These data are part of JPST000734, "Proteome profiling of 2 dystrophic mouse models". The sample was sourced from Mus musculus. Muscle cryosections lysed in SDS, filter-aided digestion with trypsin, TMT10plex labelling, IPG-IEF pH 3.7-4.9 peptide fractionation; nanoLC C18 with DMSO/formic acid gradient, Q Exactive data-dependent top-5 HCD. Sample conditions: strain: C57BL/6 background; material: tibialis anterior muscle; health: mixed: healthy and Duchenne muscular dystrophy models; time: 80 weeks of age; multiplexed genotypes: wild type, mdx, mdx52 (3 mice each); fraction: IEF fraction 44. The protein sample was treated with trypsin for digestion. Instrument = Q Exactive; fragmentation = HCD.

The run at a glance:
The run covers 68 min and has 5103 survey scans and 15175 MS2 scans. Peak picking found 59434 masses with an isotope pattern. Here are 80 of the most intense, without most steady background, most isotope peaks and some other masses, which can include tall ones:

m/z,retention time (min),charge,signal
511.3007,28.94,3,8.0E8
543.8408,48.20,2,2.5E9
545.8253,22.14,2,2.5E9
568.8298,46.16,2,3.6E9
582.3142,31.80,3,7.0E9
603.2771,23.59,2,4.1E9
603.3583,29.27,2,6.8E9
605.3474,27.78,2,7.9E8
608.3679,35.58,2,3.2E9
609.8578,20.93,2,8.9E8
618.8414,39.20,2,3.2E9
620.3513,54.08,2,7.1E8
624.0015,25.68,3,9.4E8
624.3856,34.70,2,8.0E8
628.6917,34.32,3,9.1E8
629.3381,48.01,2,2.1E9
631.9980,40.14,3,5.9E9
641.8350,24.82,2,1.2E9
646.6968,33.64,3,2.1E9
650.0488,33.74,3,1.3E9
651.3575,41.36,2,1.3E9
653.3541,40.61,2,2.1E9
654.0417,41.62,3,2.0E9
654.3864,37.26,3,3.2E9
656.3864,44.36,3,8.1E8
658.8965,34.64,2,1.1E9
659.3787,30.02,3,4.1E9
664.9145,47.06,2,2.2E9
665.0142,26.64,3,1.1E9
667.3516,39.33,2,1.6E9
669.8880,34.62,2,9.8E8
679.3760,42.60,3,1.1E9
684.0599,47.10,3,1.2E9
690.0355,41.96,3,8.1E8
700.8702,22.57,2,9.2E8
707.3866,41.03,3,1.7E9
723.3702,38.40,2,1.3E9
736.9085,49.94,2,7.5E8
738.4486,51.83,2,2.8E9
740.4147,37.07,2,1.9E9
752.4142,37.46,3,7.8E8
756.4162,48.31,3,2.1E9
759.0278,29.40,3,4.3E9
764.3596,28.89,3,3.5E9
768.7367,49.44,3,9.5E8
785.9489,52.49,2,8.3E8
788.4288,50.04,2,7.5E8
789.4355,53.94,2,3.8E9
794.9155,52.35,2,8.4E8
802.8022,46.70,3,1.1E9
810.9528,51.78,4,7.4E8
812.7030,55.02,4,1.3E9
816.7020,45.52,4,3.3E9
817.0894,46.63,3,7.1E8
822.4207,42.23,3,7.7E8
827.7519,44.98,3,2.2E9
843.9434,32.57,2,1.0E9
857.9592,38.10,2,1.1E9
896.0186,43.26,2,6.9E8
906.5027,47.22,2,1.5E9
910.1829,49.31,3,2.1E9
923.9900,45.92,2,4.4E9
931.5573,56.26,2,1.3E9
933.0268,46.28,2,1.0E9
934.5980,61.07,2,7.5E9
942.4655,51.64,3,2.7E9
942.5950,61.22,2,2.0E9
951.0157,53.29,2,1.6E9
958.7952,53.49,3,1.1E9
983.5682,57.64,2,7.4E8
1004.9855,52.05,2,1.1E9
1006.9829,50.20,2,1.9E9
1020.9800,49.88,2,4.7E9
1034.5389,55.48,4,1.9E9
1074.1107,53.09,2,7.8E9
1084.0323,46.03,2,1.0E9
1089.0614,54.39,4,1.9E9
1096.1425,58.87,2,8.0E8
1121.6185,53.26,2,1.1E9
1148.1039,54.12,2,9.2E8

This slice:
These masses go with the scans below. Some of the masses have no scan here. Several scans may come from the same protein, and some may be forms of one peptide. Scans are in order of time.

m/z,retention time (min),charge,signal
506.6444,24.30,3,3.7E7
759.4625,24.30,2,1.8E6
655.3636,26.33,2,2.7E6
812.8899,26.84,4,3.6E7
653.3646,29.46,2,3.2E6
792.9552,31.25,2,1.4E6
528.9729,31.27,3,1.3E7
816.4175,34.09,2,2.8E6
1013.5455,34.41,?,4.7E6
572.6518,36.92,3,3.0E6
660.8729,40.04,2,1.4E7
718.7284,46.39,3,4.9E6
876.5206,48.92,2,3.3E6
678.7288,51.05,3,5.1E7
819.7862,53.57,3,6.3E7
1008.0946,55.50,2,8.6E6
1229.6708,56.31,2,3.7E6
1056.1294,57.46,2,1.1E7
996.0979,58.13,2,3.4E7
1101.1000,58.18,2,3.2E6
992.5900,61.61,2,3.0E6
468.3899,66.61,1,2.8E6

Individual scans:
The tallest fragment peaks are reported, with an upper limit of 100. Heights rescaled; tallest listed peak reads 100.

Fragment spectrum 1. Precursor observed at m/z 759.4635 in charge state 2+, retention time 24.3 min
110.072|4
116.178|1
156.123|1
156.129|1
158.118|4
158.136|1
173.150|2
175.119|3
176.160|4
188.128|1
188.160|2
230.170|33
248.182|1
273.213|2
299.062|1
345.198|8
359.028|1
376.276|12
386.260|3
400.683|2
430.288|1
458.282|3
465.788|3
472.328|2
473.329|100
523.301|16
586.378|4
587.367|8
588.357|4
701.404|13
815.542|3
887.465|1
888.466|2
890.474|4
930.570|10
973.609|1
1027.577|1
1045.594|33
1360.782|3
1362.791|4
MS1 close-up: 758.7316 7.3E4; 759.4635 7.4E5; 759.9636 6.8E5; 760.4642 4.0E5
Matches: {"[TMT6plex]-N[Deamidated]IK[TMT6plex]DDPK[TMT6plex]": "99%"}
Labelled peaks:
ion	m/z
y2	473.329
b5	1045.594
intact tag	230.170
b5(2+)	523.301
internal-IK[TMT6plex]DD	701.404
y1	376.276
b4	930.570
y6(2+)	587.367
b1	345.198
y3	588.357
internal-IK[TMT6plex]D	586.378
b4(2+)	465.788
b3	815.542
b2	458.282
a2	430.288
b5-H2O	1027.577

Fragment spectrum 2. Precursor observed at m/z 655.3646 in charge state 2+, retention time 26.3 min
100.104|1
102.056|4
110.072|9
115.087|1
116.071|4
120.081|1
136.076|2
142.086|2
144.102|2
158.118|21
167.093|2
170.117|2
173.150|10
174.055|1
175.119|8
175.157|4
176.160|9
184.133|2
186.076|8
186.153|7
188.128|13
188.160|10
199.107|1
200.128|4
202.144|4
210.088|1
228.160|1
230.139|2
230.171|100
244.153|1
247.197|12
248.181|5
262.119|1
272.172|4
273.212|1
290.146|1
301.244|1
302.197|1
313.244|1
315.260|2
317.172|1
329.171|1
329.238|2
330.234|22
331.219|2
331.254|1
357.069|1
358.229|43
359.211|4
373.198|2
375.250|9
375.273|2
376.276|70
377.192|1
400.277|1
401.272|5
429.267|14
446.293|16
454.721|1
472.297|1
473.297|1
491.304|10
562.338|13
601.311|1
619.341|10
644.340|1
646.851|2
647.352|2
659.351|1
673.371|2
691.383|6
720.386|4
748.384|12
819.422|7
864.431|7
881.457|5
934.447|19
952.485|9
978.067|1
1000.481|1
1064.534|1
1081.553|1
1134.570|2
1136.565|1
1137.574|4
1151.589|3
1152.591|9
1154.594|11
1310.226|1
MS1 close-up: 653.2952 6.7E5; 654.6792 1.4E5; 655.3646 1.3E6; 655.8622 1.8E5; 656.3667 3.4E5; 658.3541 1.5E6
Matches: {"[TMT6plex]-QAW[Trp->Kynurenin]EADK[TMT6plex]": "90%"}
Labelled peaks:
ion	m/z
intact tag	230.171
y1	376.276
b1	358.229
a1	330.234
b6	934.447
b2	429.267
y3	562.338
b4	748.384
y2	491.304
b3	619.341
b5	819.422
y5-NH3	864.431
y4	691.383
a2	401.272
y5	881.457
a4	720.386
E immonium	102.056
y4-H2O	673.371
prec-NH3(2+)+i	647.352
prec-NH3(2+)	646.851
y2-H2O	473.297
internal-AW[Trp->Kynurenin]	262.119

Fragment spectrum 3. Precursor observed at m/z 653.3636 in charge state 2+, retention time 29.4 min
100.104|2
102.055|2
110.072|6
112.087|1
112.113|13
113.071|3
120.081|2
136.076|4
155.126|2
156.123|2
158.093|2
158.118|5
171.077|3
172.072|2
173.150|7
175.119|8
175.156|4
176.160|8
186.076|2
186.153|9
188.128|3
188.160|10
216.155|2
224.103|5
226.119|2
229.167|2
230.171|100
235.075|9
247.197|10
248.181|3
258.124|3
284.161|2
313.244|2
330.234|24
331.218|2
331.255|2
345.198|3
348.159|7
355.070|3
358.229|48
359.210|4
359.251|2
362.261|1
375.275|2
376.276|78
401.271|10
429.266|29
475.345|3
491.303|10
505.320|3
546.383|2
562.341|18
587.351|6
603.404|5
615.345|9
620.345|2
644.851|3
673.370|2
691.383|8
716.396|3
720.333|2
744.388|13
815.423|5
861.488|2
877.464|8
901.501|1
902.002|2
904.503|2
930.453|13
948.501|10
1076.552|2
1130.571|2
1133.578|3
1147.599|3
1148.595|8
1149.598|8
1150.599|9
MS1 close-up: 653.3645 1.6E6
Relative to scan 2, the neutral mass is about 4.00 Da lighter. Shared peaks include that scan's b1, b2, y1, y2, y3 and y4. Shifted by that mass: that scan's b3 to 615.345, b4 to 744.388, b5 to 815.423, b6 to 930.453, y5 to 877.464.
Matches: {"[TMT6plex]-QAWEADK[TMT6plex]": "99%"}
Labelled peaks:
ion	m/z
intact tag	230.171
y1	376.276
b1	358.229
b2	429.266
a1	330.234
y3	562.341
b4	744.388
b6	930.453
y2	491.303
a2	401.271
y6	948.501
b3	615.345
y4	691.383
y5	877.464
a3	587.351
b5	815.423
a4	716.396
prec-NH3(2+)	644.851
internal-AW	258.124
y4-H2O	673.370
y1-NH3	359.251
E immonium	102.055

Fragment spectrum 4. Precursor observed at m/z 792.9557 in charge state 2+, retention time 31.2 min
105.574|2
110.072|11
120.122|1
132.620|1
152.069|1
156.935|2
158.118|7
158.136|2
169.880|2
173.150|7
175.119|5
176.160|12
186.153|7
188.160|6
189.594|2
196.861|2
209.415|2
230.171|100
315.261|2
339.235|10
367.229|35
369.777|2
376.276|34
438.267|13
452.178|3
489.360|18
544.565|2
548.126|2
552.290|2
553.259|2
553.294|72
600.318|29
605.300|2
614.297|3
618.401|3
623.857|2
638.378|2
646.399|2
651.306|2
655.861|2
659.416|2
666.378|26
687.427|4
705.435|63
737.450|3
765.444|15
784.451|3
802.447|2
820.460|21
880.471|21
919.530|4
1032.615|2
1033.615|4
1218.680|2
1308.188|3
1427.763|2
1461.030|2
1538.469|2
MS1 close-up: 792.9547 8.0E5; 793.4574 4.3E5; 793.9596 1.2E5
Matches: {"[TMT6plex]-HADLVN[Deamidated]SELK[TMT6plex]": "99%"}
Labelled peaks:
ion	m/z
intact tag	230.171
b3	553.294
y4	705.435
b1	367.229
y1	376.276
b4	666.378
y5	820.460
b6	880.471
y2	489.360
b5	765.444
b2	438.267
H immonium	110.072
a1	339.235
y6	919.530
y4-H2O	687.427
y3	618.401
a5	737.450
y7	1032.615
y9	1218.680
y5-H2O	802.447

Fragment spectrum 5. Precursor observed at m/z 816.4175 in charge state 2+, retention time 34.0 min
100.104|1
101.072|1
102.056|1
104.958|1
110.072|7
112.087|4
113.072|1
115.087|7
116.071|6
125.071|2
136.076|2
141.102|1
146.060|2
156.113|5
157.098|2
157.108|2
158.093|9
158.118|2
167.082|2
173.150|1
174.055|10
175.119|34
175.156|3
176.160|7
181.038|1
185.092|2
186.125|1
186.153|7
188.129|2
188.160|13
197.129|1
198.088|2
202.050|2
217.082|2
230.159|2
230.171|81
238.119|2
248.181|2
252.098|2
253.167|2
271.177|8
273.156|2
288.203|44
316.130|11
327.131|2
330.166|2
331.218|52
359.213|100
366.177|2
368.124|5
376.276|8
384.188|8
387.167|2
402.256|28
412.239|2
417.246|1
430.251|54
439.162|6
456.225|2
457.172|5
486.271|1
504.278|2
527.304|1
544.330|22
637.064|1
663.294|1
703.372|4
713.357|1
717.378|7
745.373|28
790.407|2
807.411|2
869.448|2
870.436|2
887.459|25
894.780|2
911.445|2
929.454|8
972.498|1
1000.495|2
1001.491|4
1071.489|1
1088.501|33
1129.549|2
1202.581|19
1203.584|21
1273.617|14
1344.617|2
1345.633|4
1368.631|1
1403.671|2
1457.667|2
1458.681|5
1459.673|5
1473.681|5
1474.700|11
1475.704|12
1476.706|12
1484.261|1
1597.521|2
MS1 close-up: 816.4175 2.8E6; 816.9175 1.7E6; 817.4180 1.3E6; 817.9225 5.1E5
Matches: {"[TMT6plex]-EAPW[Dioxidation]PSAQSEIR": "90%"}
Labelled peaks:
ion	m/z
b1	359.213
intact tag	230.171
b2	430.251
a1	331.218
y2	288.203
y1	175.119
y9-NH3	1088.501
b4	745.373
a2	402.256
y8	887.459
y10+i	1203.584
y10	1202.581
y11	1273.617
internal-PW[Dioxidation]	316.130
y1-NH3	158.093
y2-NH3	271.177
internal-PSAQ	384.188
b6	929.454
a4	717.378
R-NH3 immonium	112.087
y6	703.372
internal-PS-CO	157.098
internal-PS-H2O	167.082
internal-PS	185.092
b10	1344.617
internal-APW[Dioxidation]	387.167
y1-H2O	157.108
b6-H2O	911.445
y7	790.407
prec-H2O(2+)	807.411
y4	504.278
b7	1000.495
internal-SE	217.082
internal-SEI	330.166
b2-H2O	412.239
y8-NH3	870.436
y8-H2O	869.448
y4-H2O	486.271
E immonium	102.056
y3	417.246
a7	972.498
b3	527.304
Q immonium	101.072

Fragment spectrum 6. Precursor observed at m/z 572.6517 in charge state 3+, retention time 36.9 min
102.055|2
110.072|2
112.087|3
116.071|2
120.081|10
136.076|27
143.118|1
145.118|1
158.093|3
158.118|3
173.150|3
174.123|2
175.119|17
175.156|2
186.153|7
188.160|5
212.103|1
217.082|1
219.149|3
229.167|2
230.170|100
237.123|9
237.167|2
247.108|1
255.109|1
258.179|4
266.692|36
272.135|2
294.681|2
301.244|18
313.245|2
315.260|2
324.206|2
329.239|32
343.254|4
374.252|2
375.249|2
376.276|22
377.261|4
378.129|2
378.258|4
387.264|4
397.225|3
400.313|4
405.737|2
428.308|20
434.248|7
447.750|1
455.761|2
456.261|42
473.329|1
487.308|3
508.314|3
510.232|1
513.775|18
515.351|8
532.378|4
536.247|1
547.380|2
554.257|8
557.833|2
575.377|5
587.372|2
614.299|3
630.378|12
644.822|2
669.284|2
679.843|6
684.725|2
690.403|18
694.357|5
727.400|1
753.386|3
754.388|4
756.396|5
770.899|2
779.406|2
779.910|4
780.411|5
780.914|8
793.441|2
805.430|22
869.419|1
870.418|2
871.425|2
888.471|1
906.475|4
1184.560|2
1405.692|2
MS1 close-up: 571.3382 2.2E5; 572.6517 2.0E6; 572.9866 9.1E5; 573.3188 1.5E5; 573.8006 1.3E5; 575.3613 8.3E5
Matches: {"[TMT6plex]-VVLDTPEYRK[TMT6plex] + a calcium ion in place of two protons (+37.947 Da) (site open)": "90%"}
Labelled peaks:
ion	m/z
intact tag	230.170
y2(2+)	266.692
b1	329.239
Y immonium	136.076
y1	376.276
b2	428.308
a1	301.244
y2-NH3	515.351
y2	532.378
y2-NH3(2+)	258.179
a2	400.313
R-NH3 immonium	112.087
y8(2+)	644.822
E immonium	102.055

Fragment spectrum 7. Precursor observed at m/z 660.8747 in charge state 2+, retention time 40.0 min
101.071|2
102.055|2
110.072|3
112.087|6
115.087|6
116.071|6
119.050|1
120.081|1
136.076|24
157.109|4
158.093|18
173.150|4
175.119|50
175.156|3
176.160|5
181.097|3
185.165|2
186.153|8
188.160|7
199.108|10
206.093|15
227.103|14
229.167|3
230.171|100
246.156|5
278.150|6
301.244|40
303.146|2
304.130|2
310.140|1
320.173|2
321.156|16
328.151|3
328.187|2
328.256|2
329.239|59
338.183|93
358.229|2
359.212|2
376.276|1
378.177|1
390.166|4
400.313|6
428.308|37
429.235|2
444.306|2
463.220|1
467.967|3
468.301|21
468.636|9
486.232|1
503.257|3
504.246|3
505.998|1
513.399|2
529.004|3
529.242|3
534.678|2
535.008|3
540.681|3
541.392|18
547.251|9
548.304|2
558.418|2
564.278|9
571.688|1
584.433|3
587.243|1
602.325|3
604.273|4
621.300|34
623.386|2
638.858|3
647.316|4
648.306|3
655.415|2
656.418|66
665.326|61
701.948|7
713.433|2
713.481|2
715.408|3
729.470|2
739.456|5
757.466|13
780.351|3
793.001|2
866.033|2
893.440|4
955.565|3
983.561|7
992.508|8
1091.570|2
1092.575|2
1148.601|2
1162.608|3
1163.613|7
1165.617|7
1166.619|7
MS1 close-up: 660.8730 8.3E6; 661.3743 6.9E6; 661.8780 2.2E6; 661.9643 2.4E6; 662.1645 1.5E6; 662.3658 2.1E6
Matches: {"[TMT6plex]-VVLDTPEYR": "99%"}
Labelled peaks:
ion	m/z
intact tag	230.171
y2	338.183
b4	656.418
y5	665.326
b1	329.239
y1	175.119
a1	301.244
b2	428.308
Y immonium	136.076
b3	541.392
y1-NH3	158.093
y2-NH3	321.156
internal-PE	227.103
b5	757.466
internal-TP	199.108
y4-NH3	547.251
y4	564.278
y8	992.508
b7	983.561
a2	400.313
R-NH3 immonium	112.087
b5-H2O	739.456
internal-PEY	390.166
y1-H2O	157.109
y5-H2O	647.316
y7	893.440
internal-TPE	328.151
a7	955.565
internal-TP-H2O	181.097
y6	780.351
a5	729.470
a3	513.399
y2-H2O	320.173
E immonium	102.055
internal-VLDT	429.235
internal-VLD	328.187
internal-TPE-H2O	310.140

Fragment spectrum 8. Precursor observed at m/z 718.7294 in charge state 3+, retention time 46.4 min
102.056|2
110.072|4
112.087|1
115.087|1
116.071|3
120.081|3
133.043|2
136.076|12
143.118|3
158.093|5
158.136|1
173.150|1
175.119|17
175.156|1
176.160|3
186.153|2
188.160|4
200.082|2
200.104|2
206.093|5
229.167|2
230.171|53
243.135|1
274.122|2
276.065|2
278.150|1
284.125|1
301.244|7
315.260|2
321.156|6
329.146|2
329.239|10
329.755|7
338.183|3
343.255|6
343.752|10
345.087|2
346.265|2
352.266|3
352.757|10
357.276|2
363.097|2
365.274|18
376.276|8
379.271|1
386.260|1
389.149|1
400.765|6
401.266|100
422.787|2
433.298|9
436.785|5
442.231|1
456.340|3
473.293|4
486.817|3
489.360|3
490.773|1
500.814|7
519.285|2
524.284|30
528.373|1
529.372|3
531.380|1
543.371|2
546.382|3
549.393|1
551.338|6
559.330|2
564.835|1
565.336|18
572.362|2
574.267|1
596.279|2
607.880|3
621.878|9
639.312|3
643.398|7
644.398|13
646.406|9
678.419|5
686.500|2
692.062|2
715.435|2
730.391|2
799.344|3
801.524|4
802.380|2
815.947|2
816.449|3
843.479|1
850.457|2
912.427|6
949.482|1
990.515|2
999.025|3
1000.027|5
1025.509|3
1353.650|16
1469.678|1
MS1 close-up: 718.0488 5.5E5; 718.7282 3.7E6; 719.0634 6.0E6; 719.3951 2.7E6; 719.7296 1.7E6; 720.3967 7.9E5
Matches: {"[TMT6plex]-VK[TMT6plex]N[Deamidated]AQEILC[Carbamidomethyl]DSVYR": "99%"}
Labelled peaks:
ion	m/z
b3(2+)	401.266
intact tag	230.171
y4	524.284
b6(2+)	565.336
y1	175.119
y11	1353.650
Y immonium	136.076
b1	329.239
b2(2+)	343.752
b7(2+)	621.878
b5(2+)	500.814
a1	301.244
y2-NH3	321.156
y7	912.427
b4(2+)	436.785
y1-NH3	158.093
b8(2+)	678.419
internal-K[TMT6plex]N[Deamidated]	473.293
b3	801.524
y5	639.312
y2	338.183
y8	1025.509
b10(2+)+i	816.449
y6	799.344
internal-AQE	329.146
internal-C[Carbamidomethyl]DS-H2O	345.087
internal-C[Carbamidomethyl]D	276.065
E immonium	102.056
b10(2+)	815.947
internal-LC[Carbamidomethyl]	274.122
b2	686.500
internal-AQ	200.104
internal-C[Carbamidomethyl]DS	363.097
b11-H2O(2+)	850.457
C(cam) immonium	133.043
internal-LC[Carbamidomethyl]D	389.149
internal-AQEI	442.231
R-NH3 immonium	112.087
internal-EI	243.135

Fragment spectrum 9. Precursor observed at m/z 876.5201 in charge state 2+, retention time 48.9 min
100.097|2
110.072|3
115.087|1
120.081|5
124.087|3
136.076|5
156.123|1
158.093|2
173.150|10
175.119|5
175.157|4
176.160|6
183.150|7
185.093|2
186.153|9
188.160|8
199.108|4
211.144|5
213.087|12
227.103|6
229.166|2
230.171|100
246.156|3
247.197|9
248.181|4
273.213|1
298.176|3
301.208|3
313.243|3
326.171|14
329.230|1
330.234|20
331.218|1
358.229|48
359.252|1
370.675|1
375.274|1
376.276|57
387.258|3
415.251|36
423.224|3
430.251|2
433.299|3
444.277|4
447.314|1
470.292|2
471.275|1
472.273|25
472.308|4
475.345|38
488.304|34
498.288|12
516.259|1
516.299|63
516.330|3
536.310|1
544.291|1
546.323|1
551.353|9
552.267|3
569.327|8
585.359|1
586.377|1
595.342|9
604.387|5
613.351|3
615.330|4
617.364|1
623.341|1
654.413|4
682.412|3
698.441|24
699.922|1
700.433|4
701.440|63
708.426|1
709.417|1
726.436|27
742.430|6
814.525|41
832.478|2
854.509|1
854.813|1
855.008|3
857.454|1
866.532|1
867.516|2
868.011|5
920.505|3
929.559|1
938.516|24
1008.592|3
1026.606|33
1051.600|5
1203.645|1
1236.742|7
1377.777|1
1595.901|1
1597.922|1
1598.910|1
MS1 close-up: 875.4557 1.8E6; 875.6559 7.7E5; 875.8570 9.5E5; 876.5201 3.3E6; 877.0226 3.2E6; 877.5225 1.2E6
Matches: {"[TMT6plex]-QGTPIPDLPEVK[TMT6plex]": "99%"}
Labelled peaks:
ion	m/z
intact tag	230.171
b3	516.299
y4	701.440
y1	376.276
b1	358.229
y5	814.525
y2	475.345
b2	415.251
a3	488.304
y7	1026.606
b5	726.436
b7	938.516
a5	698.441
a1	330.234
internal-IPD	326.171
internal-PD	213.087
b3-H2O	498.288
b4-H2O	595.342
internal-PI-CO	183.150
y9	1236.742
internal-PE	227.103
prec-NH3(2+)	868.011
y3	604.387
b8	1051.600
internal-PI	211.144
internal-TP	199.108
internal-PDLPE	552.267
b4	613.351
b7-H2O	920.505
internal-PIPD	423.224
y7-H2O	1008.592
a2	387.258
internal-PD-CO	185.093
prec-H2O(2+)	867.516
internal-PIPDL	536.310
b5-H2O	708.426
a4	585.359
y1-NH3	359.252
y11-NH3	1377.777
y3-H2O	586.377
y6	929.559

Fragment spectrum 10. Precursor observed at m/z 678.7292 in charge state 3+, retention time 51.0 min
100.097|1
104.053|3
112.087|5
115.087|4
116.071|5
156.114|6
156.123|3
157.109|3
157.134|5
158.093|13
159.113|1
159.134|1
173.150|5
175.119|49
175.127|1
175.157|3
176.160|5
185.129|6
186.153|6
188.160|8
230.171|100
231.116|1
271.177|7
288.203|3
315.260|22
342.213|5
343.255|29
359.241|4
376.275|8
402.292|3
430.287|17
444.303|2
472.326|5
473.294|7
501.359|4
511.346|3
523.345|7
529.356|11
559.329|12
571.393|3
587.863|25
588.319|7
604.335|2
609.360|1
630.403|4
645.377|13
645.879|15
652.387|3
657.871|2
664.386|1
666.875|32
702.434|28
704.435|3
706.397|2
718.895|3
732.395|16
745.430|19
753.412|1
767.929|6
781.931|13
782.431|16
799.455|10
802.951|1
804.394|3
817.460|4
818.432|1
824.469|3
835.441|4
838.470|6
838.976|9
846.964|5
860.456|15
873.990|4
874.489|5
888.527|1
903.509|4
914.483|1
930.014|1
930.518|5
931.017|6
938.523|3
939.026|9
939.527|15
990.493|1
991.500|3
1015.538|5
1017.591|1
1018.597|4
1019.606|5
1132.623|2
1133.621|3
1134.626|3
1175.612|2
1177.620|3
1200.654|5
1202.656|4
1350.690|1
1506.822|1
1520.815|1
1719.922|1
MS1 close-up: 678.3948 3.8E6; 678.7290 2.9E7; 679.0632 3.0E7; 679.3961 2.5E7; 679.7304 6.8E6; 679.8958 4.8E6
Matches: {"[TMT6plex]-LSVTDDK[TMT6plex]DMVLALR": "99%"}
Labelled peaks:
ion	m/z
intact tag	230.171
y1	175.119
b8(2+)	666.875
b1	343.255
y6	702.434
y8(2+)	587.863
a1	315.260
b5	745.430
b2	430.287
b10(2+)+i	782.431
b9(2+)	732.395
y9(2+)+i	645.879
b6	860.456
b10(2+)	781.931
y9(2+)	645.377
y1-NH3	158.093
b3	529.356
y7-H2O	799.455
b11(2+)+i	838.976
y2-NH3	271.177
internal-DK[TMT6plex]	473.294
internal-DDK[TMT6plex]	588.319
internal-LA	185.129
b11(2+)	838.470
internal-LA-CO	157.134
R-NH3 immonium	112.087
y4	472.326
y3-NH3	342.213
b12(2+)+i	874.489
y7	817.460
a3	501.359
b12(2+)	873.990
y3	359.241
b4	630.403
a2	402.292
M immonium	104.053
y2	288.203
y5	571.393
b3-H2O	511.346
y1-H2O	157.109
internal-K[TMT6plex]DM	604.335
b8-H2O(2+)	657.871
b7(2+)	609.360
y11(2+)	753.412
prec(2+)	1017.591
y12(2+)	802.951
internal-MV	231.116
Looks chimeric with: [TMT6plex]-ITDFEFK[TMT6plex] [z=2] - y1 376.275, b2 444.303, y2 523.345, b3 559.329, y3 652.387, b4 706.397, b5 835.441, y5 914.483

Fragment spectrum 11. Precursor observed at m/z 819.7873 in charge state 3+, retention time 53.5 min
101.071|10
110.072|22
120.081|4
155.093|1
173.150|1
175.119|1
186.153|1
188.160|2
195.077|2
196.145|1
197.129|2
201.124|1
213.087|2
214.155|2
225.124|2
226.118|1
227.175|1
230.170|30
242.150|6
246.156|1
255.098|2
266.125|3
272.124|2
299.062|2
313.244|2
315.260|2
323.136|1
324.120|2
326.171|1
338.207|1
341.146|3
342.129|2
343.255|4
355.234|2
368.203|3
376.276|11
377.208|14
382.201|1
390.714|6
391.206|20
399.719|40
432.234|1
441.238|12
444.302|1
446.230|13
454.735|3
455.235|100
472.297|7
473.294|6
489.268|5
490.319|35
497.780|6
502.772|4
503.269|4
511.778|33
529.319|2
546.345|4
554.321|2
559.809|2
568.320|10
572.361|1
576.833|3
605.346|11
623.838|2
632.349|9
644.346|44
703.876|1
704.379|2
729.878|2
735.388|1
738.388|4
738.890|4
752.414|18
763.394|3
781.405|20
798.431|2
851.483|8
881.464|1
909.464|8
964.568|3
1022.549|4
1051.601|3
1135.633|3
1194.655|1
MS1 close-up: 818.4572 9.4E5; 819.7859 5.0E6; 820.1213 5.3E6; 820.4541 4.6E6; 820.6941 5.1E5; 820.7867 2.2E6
Matches: {"[TMT6plex]-LEGDHQLLQE[Methyl]SLVFDNK[TMT6plex]": "90%"}
Labelled peaks:
ion	m/z
b6(2+)	455.235
b4	644.346
y2	490.319
b7(2+)	511.778
intact tag	230.170
H immonium	110.072
b5	781.405
b5(2+)	391.206
y4	752.414
b6-H2O(2+)	446.230
y3	605.346
y1	376.276
b8(2+)	568.320
Q immonium	101.071
b9(2+)	632.349
y5	851.483
b6	909.464
b2	472.297
internal-QL	242.150
y2-NH3	473.294
b1	343.255
b7	1022.549
F immonium	120.081
b11-H2O(2+)+i	738.890
b7-NH3(2+)	503.269
b11-H2O(2+)	738.388
b7-H2O(2+)	502.772
y7	1051.601
y6	964.568
internal-HQ	266.125
b8	1135.633
b5-H2O	763.394
b3	529.319
a1	315.260
internal-QL-CO	214.155
b9-NH3(2+)	623.838
b10(2+)+i	704.379
b8-NH3(2+)	559.809
internal-QE[Methyl]	272.124
internal-QLL	355.234
b5-H2O(2+)	382.201
b10(2+)	703.876
internal-SL	201.124
y8	1194.655
a6	881.464
a2	444.302
y4-NH3	735.388
internal-LL	227.175

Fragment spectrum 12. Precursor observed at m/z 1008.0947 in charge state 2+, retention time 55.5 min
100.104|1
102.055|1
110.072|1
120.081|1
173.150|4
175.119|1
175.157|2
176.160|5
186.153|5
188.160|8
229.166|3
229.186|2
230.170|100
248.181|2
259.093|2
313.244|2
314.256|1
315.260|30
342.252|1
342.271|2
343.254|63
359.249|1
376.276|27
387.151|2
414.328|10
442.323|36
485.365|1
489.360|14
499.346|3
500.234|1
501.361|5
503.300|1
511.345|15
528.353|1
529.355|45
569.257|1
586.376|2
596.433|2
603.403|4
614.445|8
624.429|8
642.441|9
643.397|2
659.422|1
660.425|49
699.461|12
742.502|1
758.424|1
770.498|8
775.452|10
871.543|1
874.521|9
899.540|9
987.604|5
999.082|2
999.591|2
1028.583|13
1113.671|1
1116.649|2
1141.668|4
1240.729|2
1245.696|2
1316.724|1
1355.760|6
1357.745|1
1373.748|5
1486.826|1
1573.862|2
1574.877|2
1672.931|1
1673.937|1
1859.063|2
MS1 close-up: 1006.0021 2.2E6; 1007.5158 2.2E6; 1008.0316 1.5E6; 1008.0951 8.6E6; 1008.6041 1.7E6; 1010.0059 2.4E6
Matches: {"[TMT6plex]-LVSIGAEEIVDGNLK[TMT6plex]": "99%"}
Labelled peaks:
ion	m/z
intact tag	230.170
b1	343.254
y4	660.425
b3	529.355
b2	442.323
a1	315.260
y1	376.276
b3-H2O	511.345
y2	489.360
b8	1028.583
b5	699.461
a2	414.328
y5	775.452
y6	874.521
b7	899.540
b4	642.441
b6	770.498
b4-H2O	624.429
a4	614.445
b11	1355.760
a3	501.361
y11	1373.748
y7	987.604
y3	603.403
b9	1141.668
internal-EE	259.093
y3-NH3	586.376
y8	1116.649
prec-H2O(2+)+i	999.591
y13+i	1574.877
y9	1245.696
y13	1573.862
y4-NH3	643.397
internal-GAEE	387.151
b10	1240.729
prec-H2O(2+)	999.082
y1-NH3	359.249
a7	871.543
a6	742.502
y5-NH3	758.424
y14+i	1673.937
a9	1113.671
y10	1316.724
y12	1486.826
y14	1672.931
E immonium	102.055

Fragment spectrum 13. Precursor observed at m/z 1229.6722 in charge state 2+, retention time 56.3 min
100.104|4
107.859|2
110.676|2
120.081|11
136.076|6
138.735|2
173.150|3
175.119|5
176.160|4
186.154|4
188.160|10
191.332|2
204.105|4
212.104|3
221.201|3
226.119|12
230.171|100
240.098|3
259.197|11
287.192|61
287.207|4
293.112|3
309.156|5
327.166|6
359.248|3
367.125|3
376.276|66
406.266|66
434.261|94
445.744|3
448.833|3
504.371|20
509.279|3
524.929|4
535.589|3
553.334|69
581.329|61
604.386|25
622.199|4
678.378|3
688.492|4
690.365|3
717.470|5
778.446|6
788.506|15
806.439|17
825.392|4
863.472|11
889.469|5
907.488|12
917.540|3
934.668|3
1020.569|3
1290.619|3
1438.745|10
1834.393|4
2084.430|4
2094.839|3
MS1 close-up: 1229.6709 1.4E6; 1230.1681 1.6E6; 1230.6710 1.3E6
Matches: {"[TMT6plex]-GFFPQTITQEYEAIK[Succinyl]K[TMT6plex]": "85%"}
Labelled peaks:
ion	m/z
intact tag	230.171
b2	434.261
a3	553.334
y1	376.276
a2	406.266
b3	581.329
b1	287.192
y2	604.386
b5	806.439
y4	788.506
b6	907.488
internal-PQ	226.119
F immonium	120.081
a1	259.197
y9	1438.745
internal-PQT	327.166
a5	778.446
Y immonium	136.076
b6-H2O	889.469
internal-PQT-H2O	309.156
y3	717.470
y5	917.540
b7	1020.569
y1-NH3	359.248
b4	678.378
internal-EY	293.112

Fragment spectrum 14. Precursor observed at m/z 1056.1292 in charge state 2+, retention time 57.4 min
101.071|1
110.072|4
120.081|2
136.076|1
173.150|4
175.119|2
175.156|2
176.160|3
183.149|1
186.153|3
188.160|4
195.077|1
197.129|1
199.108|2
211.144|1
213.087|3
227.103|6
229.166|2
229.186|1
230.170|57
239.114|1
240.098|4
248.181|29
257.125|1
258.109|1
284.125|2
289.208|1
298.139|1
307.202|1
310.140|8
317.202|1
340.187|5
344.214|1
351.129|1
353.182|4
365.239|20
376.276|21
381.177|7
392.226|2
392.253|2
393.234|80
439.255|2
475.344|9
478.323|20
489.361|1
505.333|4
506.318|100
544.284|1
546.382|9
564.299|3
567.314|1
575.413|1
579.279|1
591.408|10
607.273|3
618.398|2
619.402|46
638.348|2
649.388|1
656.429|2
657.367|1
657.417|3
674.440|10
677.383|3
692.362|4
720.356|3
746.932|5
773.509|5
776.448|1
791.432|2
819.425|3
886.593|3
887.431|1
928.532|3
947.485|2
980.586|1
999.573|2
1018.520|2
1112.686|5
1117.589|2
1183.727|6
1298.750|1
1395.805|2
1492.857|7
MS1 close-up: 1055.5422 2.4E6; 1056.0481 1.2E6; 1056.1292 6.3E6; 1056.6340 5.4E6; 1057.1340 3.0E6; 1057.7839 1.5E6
Matches: {"[TMT6plex]-YLLPPDAPELVQAVK[TMT6plex]": "99%"}
Labelled peaks:
ion	m/z
b2	506.318
b1	393.234
intact tag	230.170
b3	619.402
y1	376.276
a2	478.323
a1	365.239
a3	591.408
y4	674.440
y3	546.382
y2	475.344
internal-PPD	310.140
internal-PPDA	381.177
y12	1492.857
internal-PE	227.103
y9	1183.727
y12(2+)	746.932
y8	1112.686
internal-PEL	340.187
y5	773.509
y6	886.593
y4-NH3	657.417
internal-PPDAPE	607.273
b6	928.532
internal-PD	213.087
internal-PDA	284.125
internal-PELV	439.255
y4-H2O	656.429
internal-PELVQA	638.348
internal-PE-CO	199.108
b7	999.573
y11	1395.805
Q immonium	101.071
Y immonium	136.076
internal-LP	211.144
internal-LP-CO	183.149
y10	1298.750
internal-PELVQ	567.314
internal-APE	298.139

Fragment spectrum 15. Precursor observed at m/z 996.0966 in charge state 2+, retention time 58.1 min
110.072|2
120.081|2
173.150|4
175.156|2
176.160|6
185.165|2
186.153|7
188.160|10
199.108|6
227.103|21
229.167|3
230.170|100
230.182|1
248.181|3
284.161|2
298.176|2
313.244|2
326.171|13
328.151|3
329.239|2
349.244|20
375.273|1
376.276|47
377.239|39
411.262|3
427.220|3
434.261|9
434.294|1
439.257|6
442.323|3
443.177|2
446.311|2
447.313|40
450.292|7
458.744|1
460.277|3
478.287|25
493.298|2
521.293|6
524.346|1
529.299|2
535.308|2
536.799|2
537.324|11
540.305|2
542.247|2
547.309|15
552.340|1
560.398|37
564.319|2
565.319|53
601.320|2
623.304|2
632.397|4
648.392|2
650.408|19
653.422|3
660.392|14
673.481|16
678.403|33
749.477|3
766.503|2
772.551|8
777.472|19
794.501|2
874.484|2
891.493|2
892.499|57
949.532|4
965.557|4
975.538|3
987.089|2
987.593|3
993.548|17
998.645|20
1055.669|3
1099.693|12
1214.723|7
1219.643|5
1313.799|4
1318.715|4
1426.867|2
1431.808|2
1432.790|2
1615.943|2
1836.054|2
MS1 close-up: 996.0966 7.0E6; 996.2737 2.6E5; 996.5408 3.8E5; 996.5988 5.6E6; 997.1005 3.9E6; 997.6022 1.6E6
Matches: {"[TMT6plex]-FTSIVDTPEVILAK[TMT6plex]": "99%"}
Labelled peaks:
ion	m/z
intact tag	230.170
b6	892.499
b3	565.319
y1	376.276
y2	447.313
b1	377.239
y3	560.398
b4	678.403
b2	478.287
internal-PE	227.103
y7	998.645
a1	349.244
a4	650.408
b5	777.472
b7	993.548
y4	673.481
b3-H2O	547.309
b4-H2O	660.392
internal-PEV	326.171
y8	1099.693
a3	537.324
y5	772.551
a2	450.292
y9	1214.723
internal-TP	199.108
internal-PEVI	439.257
b9	1219.643
y10	1313.799
b10	1318.715
a7	965.557
prec-H2O(2+)+i	987.593
b7-H2O	975.538
internal-TPEV	427.220
b2-H2O	460.277
internal-TPE	328.151
a5	749.477
F immonium	120.081
y10-H2O(2+)	648.392
b6-H2O	874.484
internal-DTPE	443.177
prec-H2O(2+)	987.089
y11	1426.867
b11	1431.808
internal-PEVIL	552.340

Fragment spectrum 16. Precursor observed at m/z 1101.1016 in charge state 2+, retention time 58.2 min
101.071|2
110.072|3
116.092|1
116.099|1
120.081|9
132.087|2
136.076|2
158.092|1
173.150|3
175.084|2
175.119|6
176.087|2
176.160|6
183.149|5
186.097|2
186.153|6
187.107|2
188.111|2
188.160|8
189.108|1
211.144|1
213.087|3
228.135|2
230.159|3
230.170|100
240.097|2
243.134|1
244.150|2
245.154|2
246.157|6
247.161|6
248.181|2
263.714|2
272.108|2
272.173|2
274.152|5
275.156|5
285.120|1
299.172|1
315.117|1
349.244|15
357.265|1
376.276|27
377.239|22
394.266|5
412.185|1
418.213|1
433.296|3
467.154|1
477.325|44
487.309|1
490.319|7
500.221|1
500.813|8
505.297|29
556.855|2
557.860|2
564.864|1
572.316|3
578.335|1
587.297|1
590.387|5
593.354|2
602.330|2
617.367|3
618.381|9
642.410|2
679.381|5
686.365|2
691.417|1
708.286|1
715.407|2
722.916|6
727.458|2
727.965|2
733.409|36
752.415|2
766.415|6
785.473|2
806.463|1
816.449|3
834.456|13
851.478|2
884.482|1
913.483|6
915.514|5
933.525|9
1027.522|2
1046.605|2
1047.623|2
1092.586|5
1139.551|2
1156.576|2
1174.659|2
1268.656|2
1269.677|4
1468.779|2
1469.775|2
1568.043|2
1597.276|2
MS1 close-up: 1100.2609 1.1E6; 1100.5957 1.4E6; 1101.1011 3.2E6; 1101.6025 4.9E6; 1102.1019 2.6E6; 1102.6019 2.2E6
Matches: {"[TMT6plex]-FQLDTVLQNFSSDTK[TMT6plex]": "99%"}
Labelled peaks:
ion	m/z
intact tag	230.170
y2	477.325
b4	733.409
b2	505.297
y1	376.276
b1	377.239
a1	349.244
b5	834.456
F immonium	120.081
b6	933.525
b3	618.381
y5	766.415
y6	913.483
a3	590.387
b6-H2O	915.514
prec-NH3(2+)	1092.586
y4	679.381
b5-H2O	816.449
y7	1027.522
b7	1046.605
y11+i	1469.775
Q immonium	101.071
y11	1468.779
b8	1174.659
a5	806.463

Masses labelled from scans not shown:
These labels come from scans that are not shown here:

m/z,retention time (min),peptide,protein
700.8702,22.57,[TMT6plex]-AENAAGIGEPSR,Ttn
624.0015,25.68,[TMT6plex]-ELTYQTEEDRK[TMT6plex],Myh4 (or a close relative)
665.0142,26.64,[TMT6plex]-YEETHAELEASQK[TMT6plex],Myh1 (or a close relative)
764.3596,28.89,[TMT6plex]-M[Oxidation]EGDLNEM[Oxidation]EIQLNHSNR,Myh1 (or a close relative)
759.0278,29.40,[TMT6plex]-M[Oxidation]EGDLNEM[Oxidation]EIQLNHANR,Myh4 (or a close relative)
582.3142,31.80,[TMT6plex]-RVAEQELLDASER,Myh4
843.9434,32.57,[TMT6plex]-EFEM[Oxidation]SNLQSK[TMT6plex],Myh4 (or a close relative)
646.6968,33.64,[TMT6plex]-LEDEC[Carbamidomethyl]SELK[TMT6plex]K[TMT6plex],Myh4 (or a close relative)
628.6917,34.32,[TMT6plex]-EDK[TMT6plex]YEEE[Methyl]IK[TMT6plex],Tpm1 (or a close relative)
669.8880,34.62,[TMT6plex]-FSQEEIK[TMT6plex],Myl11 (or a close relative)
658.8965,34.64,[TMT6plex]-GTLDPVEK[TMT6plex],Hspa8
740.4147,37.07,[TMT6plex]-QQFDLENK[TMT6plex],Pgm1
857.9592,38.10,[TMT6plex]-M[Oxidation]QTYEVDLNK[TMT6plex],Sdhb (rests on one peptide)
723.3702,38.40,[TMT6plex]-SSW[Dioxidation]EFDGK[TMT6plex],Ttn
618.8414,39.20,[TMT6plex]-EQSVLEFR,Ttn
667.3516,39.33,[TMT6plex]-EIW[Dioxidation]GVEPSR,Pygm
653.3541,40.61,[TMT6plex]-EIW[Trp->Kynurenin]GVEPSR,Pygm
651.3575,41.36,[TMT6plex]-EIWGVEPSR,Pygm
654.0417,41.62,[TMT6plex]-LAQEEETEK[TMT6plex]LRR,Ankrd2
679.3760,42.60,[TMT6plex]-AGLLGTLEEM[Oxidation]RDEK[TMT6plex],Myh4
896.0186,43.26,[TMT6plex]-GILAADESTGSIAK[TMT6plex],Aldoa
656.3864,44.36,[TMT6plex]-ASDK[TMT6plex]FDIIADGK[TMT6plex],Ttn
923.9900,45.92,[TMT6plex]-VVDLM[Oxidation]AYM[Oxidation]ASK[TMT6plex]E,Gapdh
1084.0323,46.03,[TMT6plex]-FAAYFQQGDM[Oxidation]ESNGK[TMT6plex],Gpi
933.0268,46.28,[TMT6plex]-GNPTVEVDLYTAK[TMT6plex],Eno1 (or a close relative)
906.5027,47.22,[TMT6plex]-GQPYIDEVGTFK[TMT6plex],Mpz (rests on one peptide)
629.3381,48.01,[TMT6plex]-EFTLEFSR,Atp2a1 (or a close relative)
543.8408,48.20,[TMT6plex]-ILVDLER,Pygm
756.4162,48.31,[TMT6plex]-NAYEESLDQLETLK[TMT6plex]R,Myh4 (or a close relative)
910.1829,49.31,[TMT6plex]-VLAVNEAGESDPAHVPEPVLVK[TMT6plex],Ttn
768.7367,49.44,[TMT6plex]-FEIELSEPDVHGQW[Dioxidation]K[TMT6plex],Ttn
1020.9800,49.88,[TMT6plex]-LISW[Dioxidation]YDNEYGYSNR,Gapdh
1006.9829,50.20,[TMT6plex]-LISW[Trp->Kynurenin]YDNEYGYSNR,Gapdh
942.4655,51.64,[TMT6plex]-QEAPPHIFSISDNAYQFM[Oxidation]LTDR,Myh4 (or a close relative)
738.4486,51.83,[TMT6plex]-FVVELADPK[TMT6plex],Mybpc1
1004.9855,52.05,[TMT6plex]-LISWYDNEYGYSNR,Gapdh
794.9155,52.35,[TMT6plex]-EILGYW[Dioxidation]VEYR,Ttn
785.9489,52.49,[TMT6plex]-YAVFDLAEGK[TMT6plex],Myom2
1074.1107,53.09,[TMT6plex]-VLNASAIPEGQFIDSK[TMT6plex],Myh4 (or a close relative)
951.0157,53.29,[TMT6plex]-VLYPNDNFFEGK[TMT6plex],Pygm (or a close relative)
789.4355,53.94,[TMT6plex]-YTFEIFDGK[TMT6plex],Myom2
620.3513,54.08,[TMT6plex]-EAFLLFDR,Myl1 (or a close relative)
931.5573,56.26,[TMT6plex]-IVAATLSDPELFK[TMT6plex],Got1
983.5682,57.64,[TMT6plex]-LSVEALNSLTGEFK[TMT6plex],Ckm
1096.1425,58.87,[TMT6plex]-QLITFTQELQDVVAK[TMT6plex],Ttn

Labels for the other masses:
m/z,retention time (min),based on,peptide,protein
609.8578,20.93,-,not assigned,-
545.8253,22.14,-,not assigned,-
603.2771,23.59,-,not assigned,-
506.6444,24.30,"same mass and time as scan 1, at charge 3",[TMT6plex]-N[Deamidated]IK[TMT6plex]DDPK[TMT6plex],Neb
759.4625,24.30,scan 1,[TMT6plex]-N[Deamidated]IK[TMT6plex]DDPK[TMT6plex],Neb
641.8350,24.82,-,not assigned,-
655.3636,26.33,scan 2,[TMT6plex]-QAW[Trp->Kynurenin]EADK[TMT6plex],Neb
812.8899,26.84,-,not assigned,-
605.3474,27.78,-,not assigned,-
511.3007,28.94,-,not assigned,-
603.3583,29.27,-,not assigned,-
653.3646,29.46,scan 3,[TMT6plex]-QAWEADK[TMT6plex],Neb
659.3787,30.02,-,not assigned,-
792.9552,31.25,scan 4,[TMT6plex]-HADLVN[Deamidated]SELK[TMT6plex],Neb
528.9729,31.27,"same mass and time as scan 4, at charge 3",[TMT6plex]-HADLVN[Deamidated]SELK[TMT6plex],Neb
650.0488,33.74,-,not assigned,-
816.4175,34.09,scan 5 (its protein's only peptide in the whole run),[TMT6plex]-EAPW[Dioxidation]PSAQSEIR,Gapvd1 (rests on one peptide)
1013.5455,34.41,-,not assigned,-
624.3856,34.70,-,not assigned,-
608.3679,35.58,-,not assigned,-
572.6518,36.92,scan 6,[TMT6plex]-VVLDTPEYRK[TMT6plex] with a calcium ion in place of two protons (+37.947 Da) (unlocalised),Neb
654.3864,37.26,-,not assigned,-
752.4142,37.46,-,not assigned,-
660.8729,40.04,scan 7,[TMT6plex]-VVLDTPEYR,Neb
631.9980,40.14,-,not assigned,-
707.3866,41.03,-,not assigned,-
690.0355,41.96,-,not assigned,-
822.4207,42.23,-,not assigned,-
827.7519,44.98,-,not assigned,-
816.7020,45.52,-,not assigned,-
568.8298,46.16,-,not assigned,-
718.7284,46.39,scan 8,[TMT6plex]-VK[TMT6plex]N[Deamidated]AQEILC[Carbamidomethyl]DSVYR,Neb
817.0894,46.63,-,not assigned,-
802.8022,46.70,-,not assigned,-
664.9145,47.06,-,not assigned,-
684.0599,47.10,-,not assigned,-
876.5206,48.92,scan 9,[TMT6plex]-QGTPIPDLPEVK[TMT6plex],Neb
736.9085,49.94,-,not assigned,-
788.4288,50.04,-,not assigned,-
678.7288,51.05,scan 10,[TMT6plex]-LSVTDDK[TMT6plex]DMVLALR,Neb
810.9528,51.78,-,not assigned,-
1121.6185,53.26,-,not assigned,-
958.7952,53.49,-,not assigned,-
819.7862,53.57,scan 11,[TMT6plex]-LEGDHQLLQE[Methyl]SLVFDNK[TMT6plex],Actn3
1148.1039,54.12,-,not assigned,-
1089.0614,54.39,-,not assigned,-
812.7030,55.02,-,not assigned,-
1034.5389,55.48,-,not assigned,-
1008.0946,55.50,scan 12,[TMT6plex]-LVSIGAEEIVDGNLK[TMT6plex],Actn3
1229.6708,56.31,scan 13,[TMT6plex]-GFFPQTITQEYEAIK[Succinyl]K[TMT6plex],Neb
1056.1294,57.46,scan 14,[TMT6plex]-YLLPPDAPELVQAVK[TMT6plex],Neb
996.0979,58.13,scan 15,[TMT6plex]-FTSIVDTPEVILAK[TMT6plex],Neb
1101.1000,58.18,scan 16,[TMT6plex]-FQLDTVLQNFSSDTK[TMT6plex],Neb
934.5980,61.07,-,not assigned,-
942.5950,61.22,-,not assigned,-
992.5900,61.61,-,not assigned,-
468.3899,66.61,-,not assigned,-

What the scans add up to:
- Scans 1, 2, 3, 4, 6, 7, 8, 9, 10, 13, 14, 15 and 16: 12 peptides of Nebulin (Neb, A0A571BF58). These scans cover residues 178-192, 402-416, 464-479, 1990-1996, 2562-2568, 4395-4408, 4617-4630, 5209-5218, 5863-5872, 6353-6366 and 6950-6961 of its 7523 residues.
- Scans 11 and 12: 2 peptides of Alpha-actinin-3 (Actn3, O88990). These scans cover residues 120-134 and 701-717 of its 900 residues.